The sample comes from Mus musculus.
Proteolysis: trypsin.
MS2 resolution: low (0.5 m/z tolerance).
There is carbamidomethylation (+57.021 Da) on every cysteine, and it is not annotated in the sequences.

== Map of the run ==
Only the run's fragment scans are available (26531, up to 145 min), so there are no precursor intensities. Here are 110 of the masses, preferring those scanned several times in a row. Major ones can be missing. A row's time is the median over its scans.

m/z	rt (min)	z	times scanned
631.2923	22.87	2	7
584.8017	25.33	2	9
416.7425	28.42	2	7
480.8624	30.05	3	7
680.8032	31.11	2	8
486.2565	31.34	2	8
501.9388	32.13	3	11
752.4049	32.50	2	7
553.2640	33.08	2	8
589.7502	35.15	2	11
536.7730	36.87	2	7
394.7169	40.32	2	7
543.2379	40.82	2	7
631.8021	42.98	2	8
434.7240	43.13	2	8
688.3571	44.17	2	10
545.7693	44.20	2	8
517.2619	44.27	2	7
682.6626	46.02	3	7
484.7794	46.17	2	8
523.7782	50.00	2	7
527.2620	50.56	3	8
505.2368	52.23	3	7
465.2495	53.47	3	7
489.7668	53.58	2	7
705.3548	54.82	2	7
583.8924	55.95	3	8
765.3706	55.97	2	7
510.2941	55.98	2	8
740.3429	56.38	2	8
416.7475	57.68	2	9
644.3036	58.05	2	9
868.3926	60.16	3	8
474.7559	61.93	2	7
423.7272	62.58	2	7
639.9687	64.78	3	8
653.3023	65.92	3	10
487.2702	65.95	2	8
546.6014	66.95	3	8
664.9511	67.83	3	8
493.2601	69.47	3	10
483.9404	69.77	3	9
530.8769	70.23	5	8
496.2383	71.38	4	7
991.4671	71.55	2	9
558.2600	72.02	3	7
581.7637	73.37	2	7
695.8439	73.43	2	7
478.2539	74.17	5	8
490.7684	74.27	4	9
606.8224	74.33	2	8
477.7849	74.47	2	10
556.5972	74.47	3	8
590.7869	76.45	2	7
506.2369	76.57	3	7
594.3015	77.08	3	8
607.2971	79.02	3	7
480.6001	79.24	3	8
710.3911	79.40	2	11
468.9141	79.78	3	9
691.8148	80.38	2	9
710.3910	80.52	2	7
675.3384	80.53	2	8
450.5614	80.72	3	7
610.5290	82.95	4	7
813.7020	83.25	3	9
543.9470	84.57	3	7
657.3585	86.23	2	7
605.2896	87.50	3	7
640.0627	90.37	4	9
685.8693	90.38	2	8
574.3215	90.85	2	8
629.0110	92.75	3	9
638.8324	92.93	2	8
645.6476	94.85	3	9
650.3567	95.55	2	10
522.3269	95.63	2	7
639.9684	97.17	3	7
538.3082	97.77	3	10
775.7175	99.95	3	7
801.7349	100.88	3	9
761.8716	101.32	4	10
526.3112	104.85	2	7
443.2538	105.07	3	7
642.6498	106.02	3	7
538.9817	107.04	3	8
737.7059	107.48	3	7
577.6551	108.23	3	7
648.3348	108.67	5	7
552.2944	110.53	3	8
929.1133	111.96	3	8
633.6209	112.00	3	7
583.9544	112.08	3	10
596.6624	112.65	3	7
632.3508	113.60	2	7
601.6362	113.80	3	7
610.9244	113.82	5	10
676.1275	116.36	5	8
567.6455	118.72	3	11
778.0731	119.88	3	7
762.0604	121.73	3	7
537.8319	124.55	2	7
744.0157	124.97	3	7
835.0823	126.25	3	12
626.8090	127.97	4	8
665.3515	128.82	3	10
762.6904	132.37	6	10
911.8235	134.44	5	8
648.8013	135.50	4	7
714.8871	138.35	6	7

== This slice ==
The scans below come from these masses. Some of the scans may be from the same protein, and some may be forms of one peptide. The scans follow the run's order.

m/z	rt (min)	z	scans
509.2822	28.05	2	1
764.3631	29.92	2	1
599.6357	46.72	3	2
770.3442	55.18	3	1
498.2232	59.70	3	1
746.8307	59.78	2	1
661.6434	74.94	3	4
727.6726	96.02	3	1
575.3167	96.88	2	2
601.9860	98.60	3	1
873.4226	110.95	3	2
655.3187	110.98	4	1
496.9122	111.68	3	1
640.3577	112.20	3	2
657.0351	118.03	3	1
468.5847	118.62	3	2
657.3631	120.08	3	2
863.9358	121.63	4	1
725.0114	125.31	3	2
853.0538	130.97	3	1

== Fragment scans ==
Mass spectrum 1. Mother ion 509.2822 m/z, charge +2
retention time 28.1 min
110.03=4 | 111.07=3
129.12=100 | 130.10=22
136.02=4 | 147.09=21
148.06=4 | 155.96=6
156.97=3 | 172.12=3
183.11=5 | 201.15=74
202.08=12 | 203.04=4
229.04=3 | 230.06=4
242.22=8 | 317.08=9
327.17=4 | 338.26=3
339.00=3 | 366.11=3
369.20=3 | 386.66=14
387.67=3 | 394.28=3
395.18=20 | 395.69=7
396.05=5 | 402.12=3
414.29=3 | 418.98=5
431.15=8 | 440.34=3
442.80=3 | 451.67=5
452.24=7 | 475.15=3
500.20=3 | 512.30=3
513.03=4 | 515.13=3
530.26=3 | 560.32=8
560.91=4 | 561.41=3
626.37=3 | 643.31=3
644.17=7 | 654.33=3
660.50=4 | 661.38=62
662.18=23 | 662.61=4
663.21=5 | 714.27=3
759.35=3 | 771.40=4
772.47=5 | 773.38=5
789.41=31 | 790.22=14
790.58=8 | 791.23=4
Peptide: KVDDQ[Deamidated]GKVK
Estimated confidence: 95%
Source protein: Bisphosphoglycerate mutase (Bpgm, P15327)
Fragment annotation: y1-H2O (129.12); y1 (147.09); b7²⁺ or y7-H2O²⁺ (386.66); y5 (560.32); b6 (644.17); y4-NH3 (414.29)

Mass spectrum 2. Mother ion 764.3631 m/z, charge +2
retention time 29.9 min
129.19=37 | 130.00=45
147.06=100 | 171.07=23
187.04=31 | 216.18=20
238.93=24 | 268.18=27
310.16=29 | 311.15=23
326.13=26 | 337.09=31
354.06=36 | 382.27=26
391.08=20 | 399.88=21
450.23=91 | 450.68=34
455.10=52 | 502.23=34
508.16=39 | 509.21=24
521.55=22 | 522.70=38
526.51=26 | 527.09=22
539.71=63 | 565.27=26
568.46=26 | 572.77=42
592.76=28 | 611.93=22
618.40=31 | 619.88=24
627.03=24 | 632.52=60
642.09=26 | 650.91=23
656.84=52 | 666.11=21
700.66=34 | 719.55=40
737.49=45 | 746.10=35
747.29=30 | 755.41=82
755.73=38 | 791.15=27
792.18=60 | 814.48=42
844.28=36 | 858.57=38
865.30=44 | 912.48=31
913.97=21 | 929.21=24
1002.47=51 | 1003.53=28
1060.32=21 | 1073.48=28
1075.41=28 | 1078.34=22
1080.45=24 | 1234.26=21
Peptide: ESHTAHQATDFGVK
Estimated confidence: 99%
Source protein: Plasminogen activator inhibitor 1 (Serpine1, P22777)
Fragment annotation: y1 (147.06); y4 (450.23); p-H2O²⁺ (755.41); b10²⁺ (539.71); b4 (455.10); y9 (1002.47); y7 (737.49); y8 (865.30); b5-H2O (508.16); b3 (354.06); b8-H2O (844.28); y9²⁺ (502.23); y9 M+1 (1003.53); y10 (1073.48); b7 (791.15); a3 (326.13); y5 (565.27); b10 (1078.34); b10-H2O (1060.32)

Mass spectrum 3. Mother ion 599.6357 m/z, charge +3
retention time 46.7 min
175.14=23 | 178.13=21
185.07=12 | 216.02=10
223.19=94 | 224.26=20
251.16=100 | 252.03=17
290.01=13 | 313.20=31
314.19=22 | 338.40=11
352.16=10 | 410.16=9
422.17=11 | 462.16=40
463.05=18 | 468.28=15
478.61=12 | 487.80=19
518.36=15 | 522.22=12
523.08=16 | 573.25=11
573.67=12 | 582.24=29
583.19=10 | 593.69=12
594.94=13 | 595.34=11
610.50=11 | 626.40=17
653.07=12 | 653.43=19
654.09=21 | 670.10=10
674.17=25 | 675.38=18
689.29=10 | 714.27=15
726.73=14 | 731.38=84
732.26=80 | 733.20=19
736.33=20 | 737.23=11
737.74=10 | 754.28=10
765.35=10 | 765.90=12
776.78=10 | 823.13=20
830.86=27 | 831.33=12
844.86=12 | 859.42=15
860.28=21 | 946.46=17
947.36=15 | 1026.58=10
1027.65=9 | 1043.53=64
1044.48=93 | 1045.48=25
Peptide: HLTTEATPSKGPDTWR
Estimated confidence: 99%
Source protein: Leukemia inhibitory factor receptor (Lifr, P42703)
Fragment annotation: b2 (251.16); a2 (223.19); y6 (731.38); y9 (1043.53); y3 (462.16); b5 (582.24); y1 (175.14); b7-H2O (736.33); b6 (653.43); y8 (946.46); y7 (859.42); y9²⁺ (522.22); p-H2O³⁺ (593.69); y10²⁺ (573.25); b7-H2O M+1 (737.23); b3 (352.16); b5 M+1 (583.19)

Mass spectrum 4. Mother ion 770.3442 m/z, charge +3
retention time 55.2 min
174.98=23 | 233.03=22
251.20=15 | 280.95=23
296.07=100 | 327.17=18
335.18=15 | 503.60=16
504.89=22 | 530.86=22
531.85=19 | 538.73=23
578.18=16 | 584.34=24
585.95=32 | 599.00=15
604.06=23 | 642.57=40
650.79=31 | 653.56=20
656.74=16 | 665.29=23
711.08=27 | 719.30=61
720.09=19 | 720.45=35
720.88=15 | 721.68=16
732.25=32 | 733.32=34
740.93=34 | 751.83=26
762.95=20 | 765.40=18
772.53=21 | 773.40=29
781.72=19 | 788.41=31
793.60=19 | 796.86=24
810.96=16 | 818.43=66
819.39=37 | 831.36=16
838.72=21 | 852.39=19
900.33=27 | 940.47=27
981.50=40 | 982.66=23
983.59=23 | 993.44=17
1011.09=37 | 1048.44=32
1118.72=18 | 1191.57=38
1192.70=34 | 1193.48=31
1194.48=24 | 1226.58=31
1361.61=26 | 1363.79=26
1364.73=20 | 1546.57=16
Peptide: CYPRNPCQDHYVLTSENR
Estimated confidence: 99%
Source protein: EGF-containing fibulin-like extracellular matrix protein 1 (Efemp1, Q8BPB5)
Fragment annotation: a2 (296.07); y7 (818.43); y6 (719.30); y8 (981.50); b9 (1191.57); y7 M+1 (819.39); b16²⁺ (1011.09); b9 M+1 (1192.70); b6 (788.41); y11 (1361.61); y1 (174.98); b8²⁺ (538.73); y8 M+1 (982.66); b13²⁺ (852.39); y9 (1118.72); y16²⁺ (993.44)

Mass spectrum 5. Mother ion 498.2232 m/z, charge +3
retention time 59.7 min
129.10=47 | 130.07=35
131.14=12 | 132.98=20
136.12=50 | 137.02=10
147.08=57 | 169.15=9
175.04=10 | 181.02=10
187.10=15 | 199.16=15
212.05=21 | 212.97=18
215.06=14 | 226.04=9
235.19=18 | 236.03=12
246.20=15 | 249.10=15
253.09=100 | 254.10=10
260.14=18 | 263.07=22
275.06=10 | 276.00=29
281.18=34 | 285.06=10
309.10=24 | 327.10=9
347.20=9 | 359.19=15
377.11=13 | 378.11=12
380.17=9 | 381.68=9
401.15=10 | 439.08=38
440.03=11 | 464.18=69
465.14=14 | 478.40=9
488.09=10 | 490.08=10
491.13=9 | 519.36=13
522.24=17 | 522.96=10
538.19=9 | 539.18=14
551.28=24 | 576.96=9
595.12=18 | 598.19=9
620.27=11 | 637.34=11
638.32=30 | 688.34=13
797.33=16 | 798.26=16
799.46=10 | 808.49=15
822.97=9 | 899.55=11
Peptide: HDPNMTCDYVIK
Estimated confidence: 99%
Source protein: Leukemia inhibitory factor receptor (Lifr, P42703)
Fragment annotation: b2 (253.09); b4 (464.18); y1 (147.08); Imm-Y (136.12); y1-H2O (129.10); b5 (595.12); y2 (260.14); y4 (522.24); y6 (797.33); y3 (359.19); b4 M+1 (465.14); y5 (637.34); y5-NH3 (620.27)

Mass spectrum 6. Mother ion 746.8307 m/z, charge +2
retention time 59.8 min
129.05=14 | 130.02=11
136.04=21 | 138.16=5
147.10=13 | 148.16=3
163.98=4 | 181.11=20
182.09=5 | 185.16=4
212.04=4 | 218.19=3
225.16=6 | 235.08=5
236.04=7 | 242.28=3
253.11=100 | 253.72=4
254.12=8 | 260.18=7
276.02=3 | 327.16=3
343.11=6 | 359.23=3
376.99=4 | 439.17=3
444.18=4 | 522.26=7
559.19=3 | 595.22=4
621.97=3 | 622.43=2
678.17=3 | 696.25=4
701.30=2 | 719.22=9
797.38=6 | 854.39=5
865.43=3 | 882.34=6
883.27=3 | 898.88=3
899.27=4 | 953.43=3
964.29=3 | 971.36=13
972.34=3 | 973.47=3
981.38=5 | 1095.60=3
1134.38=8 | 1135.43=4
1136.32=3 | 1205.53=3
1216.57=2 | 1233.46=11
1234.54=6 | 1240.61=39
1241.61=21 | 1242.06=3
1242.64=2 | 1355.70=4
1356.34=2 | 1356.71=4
The same neutral mass as scan 5, in a different charge state and at about the same time. Shared peaks include that scan's b2, b5, y1, y2, y3, y4 and y6.
Peptide: HDPNMTCDYVIK
Estimated confidence: 99%
Source protein: Leukemia inhibitory factor receptor (Lifr, P42703)
Fragment annotation: b2 (253.11); y10 (1240.61); y10 M+1 (1241.61); Imm-Y (136.04); y1-H2O (129.05); b8 (971.36); y1 (147.10); b10 (1233.46); b9 (1134.38); y2 (260.18); y4 (522.26); a2 (225.16); b10 M+1 (1234.54); y6 (797.38); b2-H2O (235.08); y11 (1355.70); b9 M+1 (1135.43); b5 (595.22); b6 (696.25); b8 M+1 (972.34); b8-H2O (953.43); y3 (359.23)

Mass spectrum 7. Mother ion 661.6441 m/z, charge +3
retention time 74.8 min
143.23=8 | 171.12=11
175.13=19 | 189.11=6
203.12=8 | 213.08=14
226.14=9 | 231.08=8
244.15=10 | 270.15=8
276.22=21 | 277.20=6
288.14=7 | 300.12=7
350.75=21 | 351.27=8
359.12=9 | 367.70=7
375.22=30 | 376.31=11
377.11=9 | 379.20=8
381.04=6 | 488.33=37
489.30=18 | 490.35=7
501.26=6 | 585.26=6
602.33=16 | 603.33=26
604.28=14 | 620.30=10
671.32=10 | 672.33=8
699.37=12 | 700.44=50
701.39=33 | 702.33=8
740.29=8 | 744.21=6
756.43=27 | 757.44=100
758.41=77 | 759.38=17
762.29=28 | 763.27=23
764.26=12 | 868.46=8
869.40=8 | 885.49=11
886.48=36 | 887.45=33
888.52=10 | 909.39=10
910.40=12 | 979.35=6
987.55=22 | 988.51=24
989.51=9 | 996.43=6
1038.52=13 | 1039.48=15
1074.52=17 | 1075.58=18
Peptide: no peptide assigned

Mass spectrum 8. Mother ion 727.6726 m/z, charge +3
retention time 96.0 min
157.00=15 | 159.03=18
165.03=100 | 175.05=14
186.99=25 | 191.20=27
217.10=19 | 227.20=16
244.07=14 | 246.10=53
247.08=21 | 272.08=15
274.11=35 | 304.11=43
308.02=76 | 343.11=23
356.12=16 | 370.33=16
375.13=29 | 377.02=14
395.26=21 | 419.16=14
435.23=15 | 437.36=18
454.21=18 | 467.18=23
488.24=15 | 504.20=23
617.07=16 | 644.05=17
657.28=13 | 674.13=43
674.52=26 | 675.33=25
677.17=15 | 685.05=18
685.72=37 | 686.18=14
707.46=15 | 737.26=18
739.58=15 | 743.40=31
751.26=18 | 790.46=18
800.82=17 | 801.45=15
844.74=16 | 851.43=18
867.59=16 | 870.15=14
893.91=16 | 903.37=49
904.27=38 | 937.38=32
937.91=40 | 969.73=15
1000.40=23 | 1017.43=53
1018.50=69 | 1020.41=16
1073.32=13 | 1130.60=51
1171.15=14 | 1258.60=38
Peptide: FCSWVDQKLNNDGLEEAR
Estimated confidence: 99%
Source protein: Bisphosphoglycerate mutase (Bpgm, P15327)
Fragment annotation: b2 (308.02); y2 (246.10); y9 or y17²⁺ (1017.43); y10 (1130.60); y8 (903.37); y6 (674.13); y16²⁺ (937.91); y11 (1258.60); y3 (375.13); y9-NH3 (1000.40); y4 (504.20); y7²⁺ or b3 (395.26); Imm-W (159.03); y13²⁺ (751.26); y14²⁺ (800.82); y15²⁺ (893.91); b3-H2O (377.02); y1 (175.05); y6-NH3 (657.28)

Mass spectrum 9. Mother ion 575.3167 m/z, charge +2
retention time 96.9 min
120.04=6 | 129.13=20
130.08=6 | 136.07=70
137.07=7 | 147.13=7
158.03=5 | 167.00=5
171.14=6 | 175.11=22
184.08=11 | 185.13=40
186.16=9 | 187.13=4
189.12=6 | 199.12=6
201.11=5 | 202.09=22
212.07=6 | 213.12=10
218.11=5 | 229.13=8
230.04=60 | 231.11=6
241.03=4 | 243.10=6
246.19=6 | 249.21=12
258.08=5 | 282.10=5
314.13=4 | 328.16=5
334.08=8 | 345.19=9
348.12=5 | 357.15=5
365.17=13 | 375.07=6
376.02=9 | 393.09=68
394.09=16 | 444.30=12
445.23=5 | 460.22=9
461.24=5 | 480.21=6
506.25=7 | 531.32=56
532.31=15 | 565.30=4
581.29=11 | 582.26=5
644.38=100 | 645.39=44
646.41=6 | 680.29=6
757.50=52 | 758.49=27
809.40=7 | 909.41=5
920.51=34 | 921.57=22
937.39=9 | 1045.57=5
Peptide: NDYIISVVAR
Estimated confidence: 99%
Source protein: Leukemia inhibitory factor receptor (Lifr, P42703)
Fragment annotation: y6 (644.38); Imm-Y (136.07); b3 (393.09); b2 (230.04); y5 (531.32); y7 (757.50); y6 M+1 (645.39); y8 (920.51); y7 M+1 (758.49); y1 (175.11); y8 M+1 (921.57); a2 (202.09); b3 M+1 (394.09); y5 M+1 (532.31); a3 (365.17); y4 (444.30); b2-NH3 (213.12); y3 (345.19); b3-NH3 (376.02); y2-NH3 (229.13); b4 (506.25); y2 (246.19); b2-H2O (212.07); b3-H2O (375.07); y1-NH3 (158.03); y3-NH3 (328.16)

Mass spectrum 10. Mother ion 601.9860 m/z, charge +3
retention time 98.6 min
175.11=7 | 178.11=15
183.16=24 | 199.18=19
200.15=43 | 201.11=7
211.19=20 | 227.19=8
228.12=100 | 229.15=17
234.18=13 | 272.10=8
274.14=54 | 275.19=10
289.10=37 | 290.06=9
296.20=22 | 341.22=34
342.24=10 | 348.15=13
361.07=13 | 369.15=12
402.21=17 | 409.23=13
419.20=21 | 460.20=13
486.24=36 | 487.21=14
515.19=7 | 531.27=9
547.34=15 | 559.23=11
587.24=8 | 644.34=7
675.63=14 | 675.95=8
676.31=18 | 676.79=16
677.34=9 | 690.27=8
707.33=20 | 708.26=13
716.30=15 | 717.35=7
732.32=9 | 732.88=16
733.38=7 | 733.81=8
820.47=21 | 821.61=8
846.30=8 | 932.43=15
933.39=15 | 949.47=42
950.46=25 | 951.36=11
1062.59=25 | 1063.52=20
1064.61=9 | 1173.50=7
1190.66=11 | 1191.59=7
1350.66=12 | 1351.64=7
Peptide: INLLCQIEICKANSK
Estimated confidence: 99%
Source protein: Leukemia inhibitory factor receptor (Lifr, P42703)
Fragment annotation: b2 (228.12); y5²⁺ or y7³⁺ (274.14); a2 (200.15); y8 (949.47); b3 (341.22); y9 (1062.59); y8 M+1 (950.46); y7 (820.47); y4 (419.20); b2-NH3 (211.19); y6 (707.33); y9 M+1 (1063.52); y11²⁺ (676.31); y5 (547.34); y8-NH3 (932.43); y2 (234.18); y3 (348.15); y11 (1350.66); y10 (1190.66); y12²⁺ (732.32); y6-NH3 (690.27); y7 M+1 (821.61); y14²⁺ (846.30); y10-NH3 (1173.50); y11 M+1 (1351.64); y10 M+1 (1191.59)

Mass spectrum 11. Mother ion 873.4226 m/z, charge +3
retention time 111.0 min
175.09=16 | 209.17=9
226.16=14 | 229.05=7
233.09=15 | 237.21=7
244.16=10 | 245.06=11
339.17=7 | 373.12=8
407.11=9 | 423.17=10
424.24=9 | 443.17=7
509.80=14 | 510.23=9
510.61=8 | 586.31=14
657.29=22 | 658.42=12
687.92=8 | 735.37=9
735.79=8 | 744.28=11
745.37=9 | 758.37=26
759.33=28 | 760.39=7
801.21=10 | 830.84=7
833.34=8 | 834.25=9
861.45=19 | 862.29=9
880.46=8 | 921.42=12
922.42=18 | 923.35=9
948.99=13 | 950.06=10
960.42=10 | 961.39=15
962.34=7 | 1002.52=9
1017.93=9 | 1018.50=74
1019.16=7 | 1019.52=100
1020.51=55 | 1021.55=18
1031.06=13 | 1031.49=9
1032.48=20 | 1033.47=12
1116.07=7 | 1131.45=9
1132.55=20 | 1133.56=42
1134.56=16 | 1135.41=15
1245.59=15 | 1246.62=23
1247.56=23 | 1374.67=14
Peptide: GAEDSTYHVAVDKLNPYTAYTFR
Estimated confidence: 99%
Source protein: Leukemia inhibitory factor receptor (Lifr, P42703)
Fragment annotation: y8 (1018.50); y6 (758.37); y5 (657.29); y9 (1132.55); b8 (861.45); y1 (175.09); y8²⁺ (509.80); y4 (586.31); y5 M+1 (658.42); y7 (921.42); y3 (423.17); b9 (960.42); b15²⁺ (801.21); b10 (1031.49); b8 M+1 (862.29); a8 (833.34); b4 (373.12); y21³⁺ (830.84); b5-NH3 (443.17)

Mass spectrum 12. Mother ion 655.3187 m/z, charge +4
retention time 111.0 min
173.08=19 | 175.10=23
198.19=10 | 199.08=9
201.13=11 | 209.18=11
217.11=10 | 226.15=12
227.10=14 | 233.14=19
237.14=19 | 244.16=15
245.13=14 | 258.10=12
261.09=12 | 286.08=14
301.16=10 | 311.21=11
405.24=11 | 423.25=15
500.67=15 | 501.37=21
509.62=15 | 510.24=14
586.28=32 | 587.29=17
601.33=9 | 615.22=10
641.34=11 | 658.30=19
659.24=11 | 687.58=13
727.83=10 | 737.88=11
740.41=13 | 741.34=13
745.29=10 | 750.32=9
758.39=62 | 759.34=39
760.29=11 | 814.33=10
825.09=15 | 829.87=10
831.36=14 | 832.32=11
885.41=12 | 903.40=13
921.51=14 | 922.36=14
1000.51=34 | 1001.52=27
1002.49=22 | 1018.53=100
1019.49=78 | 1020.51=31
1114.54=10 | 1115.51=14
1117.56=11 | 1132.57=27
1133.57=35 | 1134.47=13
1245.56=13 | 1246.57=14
Same neutral mass as scan 11, at another charge and at about the same time. The peaks in common include that scan's y1, y3, y4, y6, y7, y8 and y9.
Peptide: GAEDSTYHVAVDKLNPYTAYTFR
Estimated confidence: 99%
Source protein: Leukemia inhibitory factor receptor (Lifr, P42703)
Fragment annotation: y8 (1018.53); y8 M+1 (1019.49); y6 (758.39); y6 M+1 (759.34); y8-H2O (1000.51); y4 (586.28); y9 (1132.57); y1 (175.10); y3 (423.25); y9-NH3 (1115.51); y7 (921.51); y6-H2O (740.41); y7-H2O (903.40); y11²⁺ or b13²⁺ (687.58); b12 or y10 (1245.56); b3 (258.10); y3-H2O (405.24); y9-H2O or y19-H2O²⁺ (1114.54); y14²⁺ (829.87)

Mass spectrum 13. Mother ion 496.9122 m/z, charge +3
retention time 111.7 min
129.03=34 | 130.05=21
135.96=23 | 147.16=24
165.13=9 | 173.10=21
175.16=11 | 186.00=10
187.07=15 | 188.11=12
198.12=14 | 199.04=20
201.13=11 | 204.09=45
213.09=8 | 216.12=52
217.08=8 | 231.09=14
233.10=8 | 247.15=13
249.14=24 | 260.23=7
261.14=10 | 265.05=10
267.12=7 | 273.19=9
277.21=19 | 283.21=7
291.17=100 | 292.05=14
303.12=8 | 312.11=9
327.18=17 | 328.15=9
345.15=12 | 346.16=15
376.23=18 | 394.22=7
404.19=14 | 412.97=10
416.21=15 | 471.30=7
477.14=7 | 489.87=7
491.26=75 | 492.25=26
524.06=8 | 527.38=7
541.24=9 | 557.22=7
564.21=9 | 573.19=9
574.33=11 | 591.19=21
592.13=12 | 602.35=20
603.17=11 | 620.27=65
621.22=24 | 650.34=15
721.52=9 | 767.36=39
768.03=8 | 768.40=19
Peptide: NTEYTLFESISGK
Estimated confidence: 99%
Source protein: Leukemia inhibitory factor receptor (Lifr, P42703)
Fragment annotation: y3 (291.17); y5 (491.26); y6 (620.27); b2 (216.12); y2 (204.09); y7 (767.36); y1-H2O (129.03); y5 M+1 (492.25); y1 (147.16); y6 M+1 (621.22); Imm-Y (135.96); b5-H2O (591.19); b2-NH3 (199.04); y2-NH3 (187.07); y4 (404.19); b3 (345.15)

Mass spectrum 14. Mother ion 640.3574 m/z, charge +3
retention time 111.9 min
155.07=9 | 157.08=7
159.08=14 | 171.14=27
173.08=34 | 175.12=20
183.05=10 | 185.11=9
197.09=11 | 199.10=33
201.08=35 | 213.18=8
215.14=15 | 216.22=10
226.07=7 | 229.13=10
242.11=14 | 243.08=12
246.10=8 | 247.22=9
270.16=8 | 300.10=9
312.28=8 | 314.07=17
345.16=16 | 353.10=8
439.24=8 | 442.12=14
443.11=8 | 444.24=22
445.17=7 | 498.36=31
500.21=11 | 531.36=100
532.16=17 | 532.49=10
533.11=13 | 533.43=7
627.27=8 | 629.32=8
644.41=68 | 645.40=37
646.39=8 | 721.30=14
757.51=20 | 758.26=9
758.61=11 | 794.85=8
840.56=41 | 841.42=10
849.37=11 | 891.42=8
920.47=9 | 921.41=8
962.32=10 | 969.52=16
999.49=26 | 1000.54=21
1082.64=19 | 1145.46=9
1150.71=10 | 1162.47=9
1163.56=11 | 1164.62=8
Against scan 9, the neutral mass is about 769.43 Da heavier. The peaks in common include that scan's y1, y2, y3, y4, y5, y6, y7 and y8. Shifted by that mass: that scan's b2 to 999.49 (b9 here), b3 to 1162.47 (b10 here).
Peptide: AEIQLSKNDYIISVVAR
Estimated confidence: 99%
Source protein: Leukemia inhibitory factor receptor (Lifr, P42703)
Fragment annotation: y5 (531.36); y6 (644.41); y6 M+1 (645.40); b2 (201.08); a2 (173.08); b9 (999.49); y4 (444.24); b9 M+1 (1000.54); y1 (175.12); y7 (757.51); b3 (314.07); y3 (345.16); b4 (442.12); b9²⁺ (500.21); y2-NH3 (229.13); b2-H2O (183.05); b10 (1162.47); y8 (920.47); b11-H2O²⁺ (629.32); y2 (246.10); y4 M+1 (445.17); y1-H2O (157.08)

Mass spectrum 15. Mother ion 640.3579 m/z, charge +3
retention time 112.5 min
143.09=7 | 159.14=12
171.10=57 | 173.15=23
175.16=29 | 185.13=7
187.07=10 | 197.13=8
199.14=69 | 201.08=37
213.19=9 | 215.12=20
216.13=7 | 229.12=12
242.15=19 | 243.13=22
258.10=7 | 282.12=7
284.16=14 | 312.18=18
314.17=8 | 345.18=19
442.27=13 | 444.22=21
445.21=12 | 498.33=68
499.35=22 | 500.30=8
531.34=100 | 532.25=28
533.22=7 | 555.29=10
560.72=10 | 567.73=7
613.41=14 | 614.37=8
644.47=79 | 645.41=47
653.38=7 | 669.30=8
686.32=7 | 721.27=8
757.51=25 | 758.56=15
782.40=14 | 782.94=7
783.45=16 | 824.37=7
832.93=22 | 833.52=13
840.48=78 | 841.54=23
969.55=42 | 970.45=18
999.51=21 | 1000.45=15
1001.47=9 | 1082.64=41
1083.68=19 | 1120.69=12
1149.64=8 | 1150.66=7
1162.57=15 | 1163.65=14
The same precursor as scan 14. Shared peaks include that scan's b9, b10, y1, y3, y4, y5, y6 and y7.
Peptide: AEIQLSKNDYIISVVAR
Estimated confidence: 99%
Source protein: Leukemia inhibitory factor receptor (Lifr, P42703)
Fragment annotation: y5 (531.34); y6 (644.47); b2 (201.08); y1 (175.16); y5 M+1 (532.25); y7 (757.51); y3²⁺ or a2 (173.15); b9 (999.51); y4 (444.22); y3 (345.18); b9 M+1 (1000.45); y7 M+1 (758.56); b10 (1162.57); b10 M+1 (1163.65); b4 (442.27); y2-NH3 (229.12); b5 (555.29); b3 (314.17); y10 (1149.64); y10 M+1 (1150.66)

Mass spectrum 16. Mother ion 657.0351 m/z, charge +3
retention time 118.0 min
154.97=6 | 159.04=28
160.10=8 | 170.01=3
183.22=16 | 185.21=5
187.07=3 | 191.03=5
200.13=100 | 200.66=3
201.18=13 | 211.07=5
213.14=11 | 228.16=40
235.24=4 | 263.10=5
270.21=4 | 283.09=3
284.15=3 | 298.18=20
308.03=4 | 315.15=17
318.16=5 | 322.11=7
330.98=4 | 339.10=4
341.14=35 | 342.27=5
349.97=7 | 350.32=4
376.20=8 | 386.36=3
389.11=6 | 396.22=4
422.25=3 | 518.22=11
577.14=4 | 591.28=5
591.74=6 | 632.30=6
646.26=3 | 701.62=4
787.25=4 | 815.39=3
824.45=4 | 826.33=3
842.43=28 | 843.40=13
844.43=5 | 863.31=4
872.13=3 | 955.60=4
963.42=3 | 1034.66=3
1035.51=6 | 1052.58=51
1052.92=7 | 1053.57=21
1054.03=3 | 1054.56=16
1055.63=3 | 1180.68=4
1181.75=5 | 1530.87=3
Peptide: NLIVYWKPLPINEANGK
Estimated confidence: 99%
Source protein: Leukemia inhibitory factor receptor (Lifr, P42703)
Fragment annotation: a2 (200.13); y10 (1052.58); b2 (228.16); b3 (341.14); Imm-W (159.04); y8 (842.43); y8 M+1 (843.40); y5 (518.22); y10-NH3 (1035.51); y6 (632.30); y4 (389.11); y3 (318.16); b2-NH3 (211.07); y8-H2O (824.45); y9 (955.60); y11 (1180.68); y2-NH3 (187.07)

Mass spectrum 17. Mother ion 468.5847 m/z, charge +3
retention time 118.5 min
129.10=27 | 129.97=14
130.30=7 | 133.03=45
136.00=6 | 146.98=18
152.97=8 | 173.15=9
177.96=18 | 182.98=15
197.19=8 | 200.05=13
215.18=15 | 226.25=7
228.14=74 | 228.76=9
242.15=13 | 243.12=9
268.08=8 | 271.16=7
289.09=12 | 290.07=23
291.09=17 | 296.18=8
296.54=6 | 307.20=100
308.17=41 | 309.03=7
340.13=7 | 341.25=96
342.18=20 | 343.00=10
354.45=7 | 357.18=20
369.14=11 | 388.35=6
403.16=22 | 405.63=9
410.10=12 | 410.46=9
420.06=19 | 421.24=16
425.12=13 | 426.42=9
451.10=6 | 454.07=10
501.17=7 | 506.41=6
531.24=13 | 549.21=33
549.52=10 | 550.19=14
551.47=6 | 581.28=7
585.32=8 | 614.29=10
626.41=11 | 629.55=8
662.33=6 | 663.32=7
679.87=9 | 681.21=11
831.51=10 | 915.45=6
Against scan 10, this peptide measures about 400.20 Da lighter. Recurring here: scan 10's b2 and b3. Shifted by that mass: that scan's y5 to 146.98 (y1 here), y6 to 307.20 (y2 here), y7 to 420.06 (y3 here), y8 to 549.21 (y4 here), y9 to 662.33 (y5 here).
Peptide: INLLCQIEICK
Estimated confidence: 99%
Source protein: Leukemia inhibitory factor receptor (Lifr, P42703)
Fragment annotation: y2 (307.20); b3 (341.25); b2 (228.14); y4 (549.21); y1-H2O (129.10); y2-NH3 (290.07); y3-NH3 (403.16); y3 (420.06); y1 (146.98); y4-H2O (531.24); a2 (200.05); y2-H2O (289.09); b9²⁺ (549.52); b5 (614.29); b10²⁺ (629.55); y5 (662.33)

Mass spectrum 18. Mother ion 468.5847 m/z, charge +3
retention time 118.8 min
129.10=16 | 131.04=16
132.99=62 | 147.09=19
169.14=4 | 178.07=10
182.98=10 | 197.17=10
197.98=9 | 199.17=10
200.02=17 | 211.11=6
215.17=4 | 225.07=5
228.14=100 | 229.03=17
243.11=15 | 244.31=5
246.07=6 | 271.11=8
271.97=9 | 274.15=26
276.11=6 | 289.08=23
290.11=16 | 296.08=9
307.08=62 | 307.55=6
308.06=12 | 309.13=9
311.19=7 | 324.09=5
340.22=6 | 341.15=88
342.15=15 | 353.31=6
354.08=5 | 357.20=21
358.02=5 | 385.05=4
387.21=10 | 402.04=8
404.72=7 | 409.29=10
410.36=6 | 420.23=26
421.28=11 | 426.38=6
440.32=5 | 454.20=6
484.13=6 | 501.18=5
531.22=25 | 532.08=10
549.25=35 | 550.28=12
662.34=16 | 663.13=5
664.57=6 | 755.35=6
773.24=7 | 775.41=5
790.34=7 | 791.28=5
Same precursor as scan 17 and at about the same time. The peaks in common include scan 17's b2, b3, y1, y2, y3, y4 and y5.
Peptide: INLLCQIEICK
Estimated confidence: 99%
Source protein: Leukemia inhibitory factor receptor (Lifr, P42703)
Fragment annotation: b2 (228.14); b3 (341.15); y2 (307.08); y4 (549.25); y3 (420.23); y4-H2O (531.22); y2-H2O (289.08); y1 (147.09); y1-H2O (129.10); y5 (662.34); y4 M+1 (550.28); y4-H2O M+1 (532.08); y6 (790.34); b4 (454.20)

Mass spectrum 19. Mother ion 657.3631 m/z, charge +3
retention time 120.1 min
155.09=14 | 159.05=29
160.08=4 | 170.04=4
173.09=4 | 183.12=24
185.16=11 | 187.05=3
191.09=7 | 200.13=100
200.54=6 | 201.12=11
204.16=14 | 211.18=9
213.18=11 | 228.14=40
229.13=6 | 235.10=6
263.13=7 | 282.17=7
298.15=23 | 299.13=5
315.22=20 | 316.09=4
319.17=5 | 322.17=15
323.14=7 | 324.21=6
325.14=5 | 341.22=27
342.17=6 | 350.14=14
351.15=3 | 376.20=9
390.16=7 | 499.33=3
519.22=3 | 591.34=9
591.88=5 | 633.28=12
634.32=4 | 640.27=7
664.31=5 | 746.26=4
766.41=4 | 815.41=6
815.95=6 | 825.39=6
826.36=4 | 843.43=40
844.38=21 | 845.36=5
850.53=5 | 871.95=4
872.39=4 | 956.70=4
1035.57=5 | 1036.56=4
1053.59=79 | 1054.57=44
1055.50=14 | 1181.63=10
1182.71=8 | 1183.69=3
Peptide: NLIVYWKPLPINEAN[Deamidated]GK
Estimated confidence: 99%
Source protein: Leukemia inhibitory factor receptor (Lifr, P42703)
Fragment annotation: a2 (200.13); y10 (1053.59); y10 M+1 (1054.57); b2 (228.14); y8 (843.43); Imm-W (159.05); b3 (341.22); y8 M+1 (844.38); y2 (204.16); y6 (633.28); y11 (1181.63); y11²⁺ (591.34); b2-NH3 (211.18); y11 M+1 (1182.71); y4 (390.16); y14²⁺ (815.41); y8-H2O (825.39); y3 (319.17); y10-H2O (1035.57); y6 M+1 (634.32); y7 (746.26); y15²⁺ (871.95); y5 (519.22)

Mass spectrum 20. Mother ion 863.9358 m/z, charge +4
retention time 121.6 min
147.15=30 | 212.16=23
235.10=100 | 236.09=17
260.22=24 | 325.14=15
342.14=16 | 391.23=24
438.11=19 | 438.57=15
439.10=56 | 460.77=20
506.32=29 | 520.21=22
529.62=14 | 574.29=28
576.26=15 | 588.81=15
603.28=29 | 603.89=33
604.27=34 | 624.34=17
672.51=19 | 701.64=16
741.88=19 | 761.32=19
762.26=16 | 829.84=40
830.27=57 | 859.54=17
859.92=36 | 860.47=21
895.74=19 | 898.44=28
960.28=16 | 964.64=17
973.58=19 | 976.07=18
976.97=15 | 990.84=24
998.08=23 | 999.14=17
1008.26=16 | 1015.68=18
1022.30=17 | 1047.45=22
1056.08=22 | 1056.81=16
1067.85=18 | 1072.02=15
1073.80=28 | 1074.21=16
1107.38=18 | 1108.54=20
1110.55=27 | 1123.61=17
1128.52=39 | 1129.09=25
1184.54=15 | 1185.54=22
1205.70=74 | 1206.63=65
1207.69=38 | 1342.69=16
Peptide: HPPEN[Deamidated]GKPNILNCYVTQFHPPHIEIQMLK
Estimated confidence: 80%
Other contenders: HPPENGKPNILN[Deamidated]CYVTQFHPPHIEIQMLK [10%]
Source protein: Beta-2-microglobulin (B2m, P01887)
Fragment annotation (top candidate): b2 (235.10); y10 (1205.70); y10 M+1 (1206.63); y18²⁺ (1128.52); y1 (147.15); y8²⁺ (506.32); y22³⁺ or b23³⁺ (898.44); y27³⁺ (1073.80); y2 (260.22); y3 (391.23); b18²⁺ (1056.08); y9 (1108.54); b7 or y6 (761.32); y11 (1342.69); y19²⁺ (1184.54); b5 (576.26)

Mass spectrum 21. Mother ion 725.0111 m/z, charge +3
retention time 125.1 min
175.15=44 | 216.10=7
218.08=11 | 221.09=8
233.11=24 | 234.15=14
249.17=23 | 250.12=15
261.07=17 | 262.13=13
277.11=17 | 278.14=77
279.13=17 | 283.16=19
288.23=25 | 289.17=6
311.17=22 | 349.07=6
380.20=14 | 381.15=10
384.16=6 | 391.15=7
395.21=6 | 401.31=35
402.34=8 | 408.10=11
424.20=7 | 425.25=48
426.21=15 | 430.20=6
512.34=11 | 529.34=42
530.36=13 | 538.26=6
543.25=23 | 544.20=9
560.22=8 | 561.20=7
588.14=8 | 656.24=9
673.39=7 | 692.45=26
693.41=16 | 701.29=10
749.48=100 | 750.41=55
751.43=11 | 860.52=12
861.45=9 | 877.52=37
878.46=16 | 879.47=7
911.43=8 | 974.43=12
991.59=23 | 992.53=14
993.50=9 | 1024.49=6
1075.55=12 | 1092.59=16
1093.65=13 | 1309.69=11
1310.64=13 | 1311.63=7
Peptide: YNFYLYGCTNQGYQLLR
Estimated confidence: 99%
Source protein: Leukemia inhibitory factor receptor (Lifr, P42703)
Fragment annotation: y6 (749.48); b2 (278.14); y6 M+1 (750.41); b3 (425.25); y1 (175.15); y4 (529.34); y7 (877.52); y3 (401.31); y5 (692.45); y2 (288.23); y8 (991.59); b2-NH3 (261.07); y7 M+1 (878.46); y9 (1092.59); b3 M+1 (426.21); y8 M+1 (992.53); y9 M+1 (1093.65); y4 M+1 (530.36); y7-NH3 (860.52); y9-NH3 (1075.55); y11 (1309.69); y4-NH3 (512.34); b3-NH3 (408.10); b5 (701.29); b4 (588.14); y3 M+1 (402.34); a5 (673.39)

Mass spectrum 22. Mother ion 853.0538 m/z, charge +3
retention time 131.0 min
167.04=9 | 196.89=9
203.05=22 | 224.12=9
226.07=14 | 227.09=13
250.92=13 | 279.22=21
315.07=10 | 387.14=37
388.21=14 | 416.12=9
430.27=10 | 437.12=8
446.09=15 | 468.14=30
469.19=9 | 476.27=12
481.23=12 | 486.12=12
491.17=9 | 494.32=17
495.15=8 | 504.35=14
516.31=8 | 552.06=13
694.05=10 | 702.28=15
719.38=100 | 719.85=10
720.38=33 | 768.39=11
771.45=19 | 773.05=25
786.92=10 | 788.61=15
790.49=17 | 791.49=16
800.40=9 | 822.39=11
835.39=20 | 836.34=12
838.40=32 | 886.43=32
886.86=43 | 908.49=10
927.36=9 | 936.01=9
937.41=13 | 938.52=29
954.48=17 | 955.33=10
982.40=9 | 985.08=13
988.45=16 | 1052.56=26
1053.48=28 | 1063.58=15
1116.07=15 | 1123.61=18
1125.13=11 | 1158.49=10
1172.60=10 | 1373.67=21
Peptide: FMTENYPPGFSYADFAPQFTAR
Estimated confidence: 90%
Source protein: Tissue alpha-L-fucosidase (Fuca1, Q99LJ1)
Fragment annotation: y6 (719.38); y16²⁺ (886.86); y15²⁺ (838.40); y9 (1052.56); y12 (1373.67); b2 (279.22); y10 (1123.61); y7 (790.49); y4 (494.32); y8 (937.41); a4 (481.23); y4-H2O (476.27); b6-H2O (768.39)

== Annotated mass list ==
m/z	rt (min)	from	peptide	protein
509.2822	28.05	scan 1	KVDDQ[Deamidated]GKVK	Bpgm
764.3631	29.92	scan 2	ESHTAHQATDFGVK	Serpine1
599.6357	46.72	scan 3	HLTTEATPSKGPDTWR	Lifr
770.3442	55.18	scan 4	CYPRNPCQDHYVLTSENR	Efemp1
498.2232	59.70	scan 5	HDPNMTCDYVIK	Lifr
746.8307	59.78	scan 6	HDPNMTCDYVIK	Lifr
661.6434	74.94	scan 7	unassigned	-
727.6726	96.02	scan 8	FCSWVDQKLNNDGLEEAR	Bpgm
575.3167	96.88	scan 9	NDYIISVVAR	Lifr
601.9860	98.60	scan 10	INLLCQIEICKANSK	Lifr
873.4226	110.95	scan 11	GAEDSTYHVAVDKLNPYTAYTFR	Lifr
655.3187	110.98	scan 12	GAEDSTYHVAVDKLNPYTAYTFR	Lifr
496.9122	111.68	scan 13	NTEYTLFESISGK	Lifr
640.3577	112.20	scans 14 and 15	AEIQLSKNDYIISVVAR	Lifr
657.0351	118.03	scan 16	NLIVYWKPLPINEANGK	Lifr
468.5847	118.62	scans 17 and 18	INLLCQIEICK	Lifr
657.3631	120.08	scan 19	NLIVYWKPLPINEAN[Deamidated]GK	Lifr
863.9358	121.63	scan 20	HPPEN[Deamidated]GKPNILNCYVTQFHPPHIEIQMLK (site uncertain)	B2m
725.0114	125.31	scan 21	YNFYLYGCTNQGYQLLR	Lifr
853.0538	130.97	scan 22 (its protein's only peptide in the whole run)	FMTENYPPGFSYADFAPQFTAR	Fuca1 (rests on one peptide)

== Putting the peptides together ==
- Scans 1 and 8: 2 peptides of Bisphosphoglycerate mutase (Bpgm, P15327). These scans cover residues 22-39 and 247-255 of its 259 residues.
- Scans 3, 5, 6, 9, 10, 11, 12, 13, 14, 15, 16, 17, 18, 19 and 21: 10 peptides of Leukemia inhibitory factor receptor (Lifr, P42703). These scans cover residues 361-373, 457-471, 481-503, 523-538, 546-562, 589-605, 644-655 and 692-708 of its 1092 residues.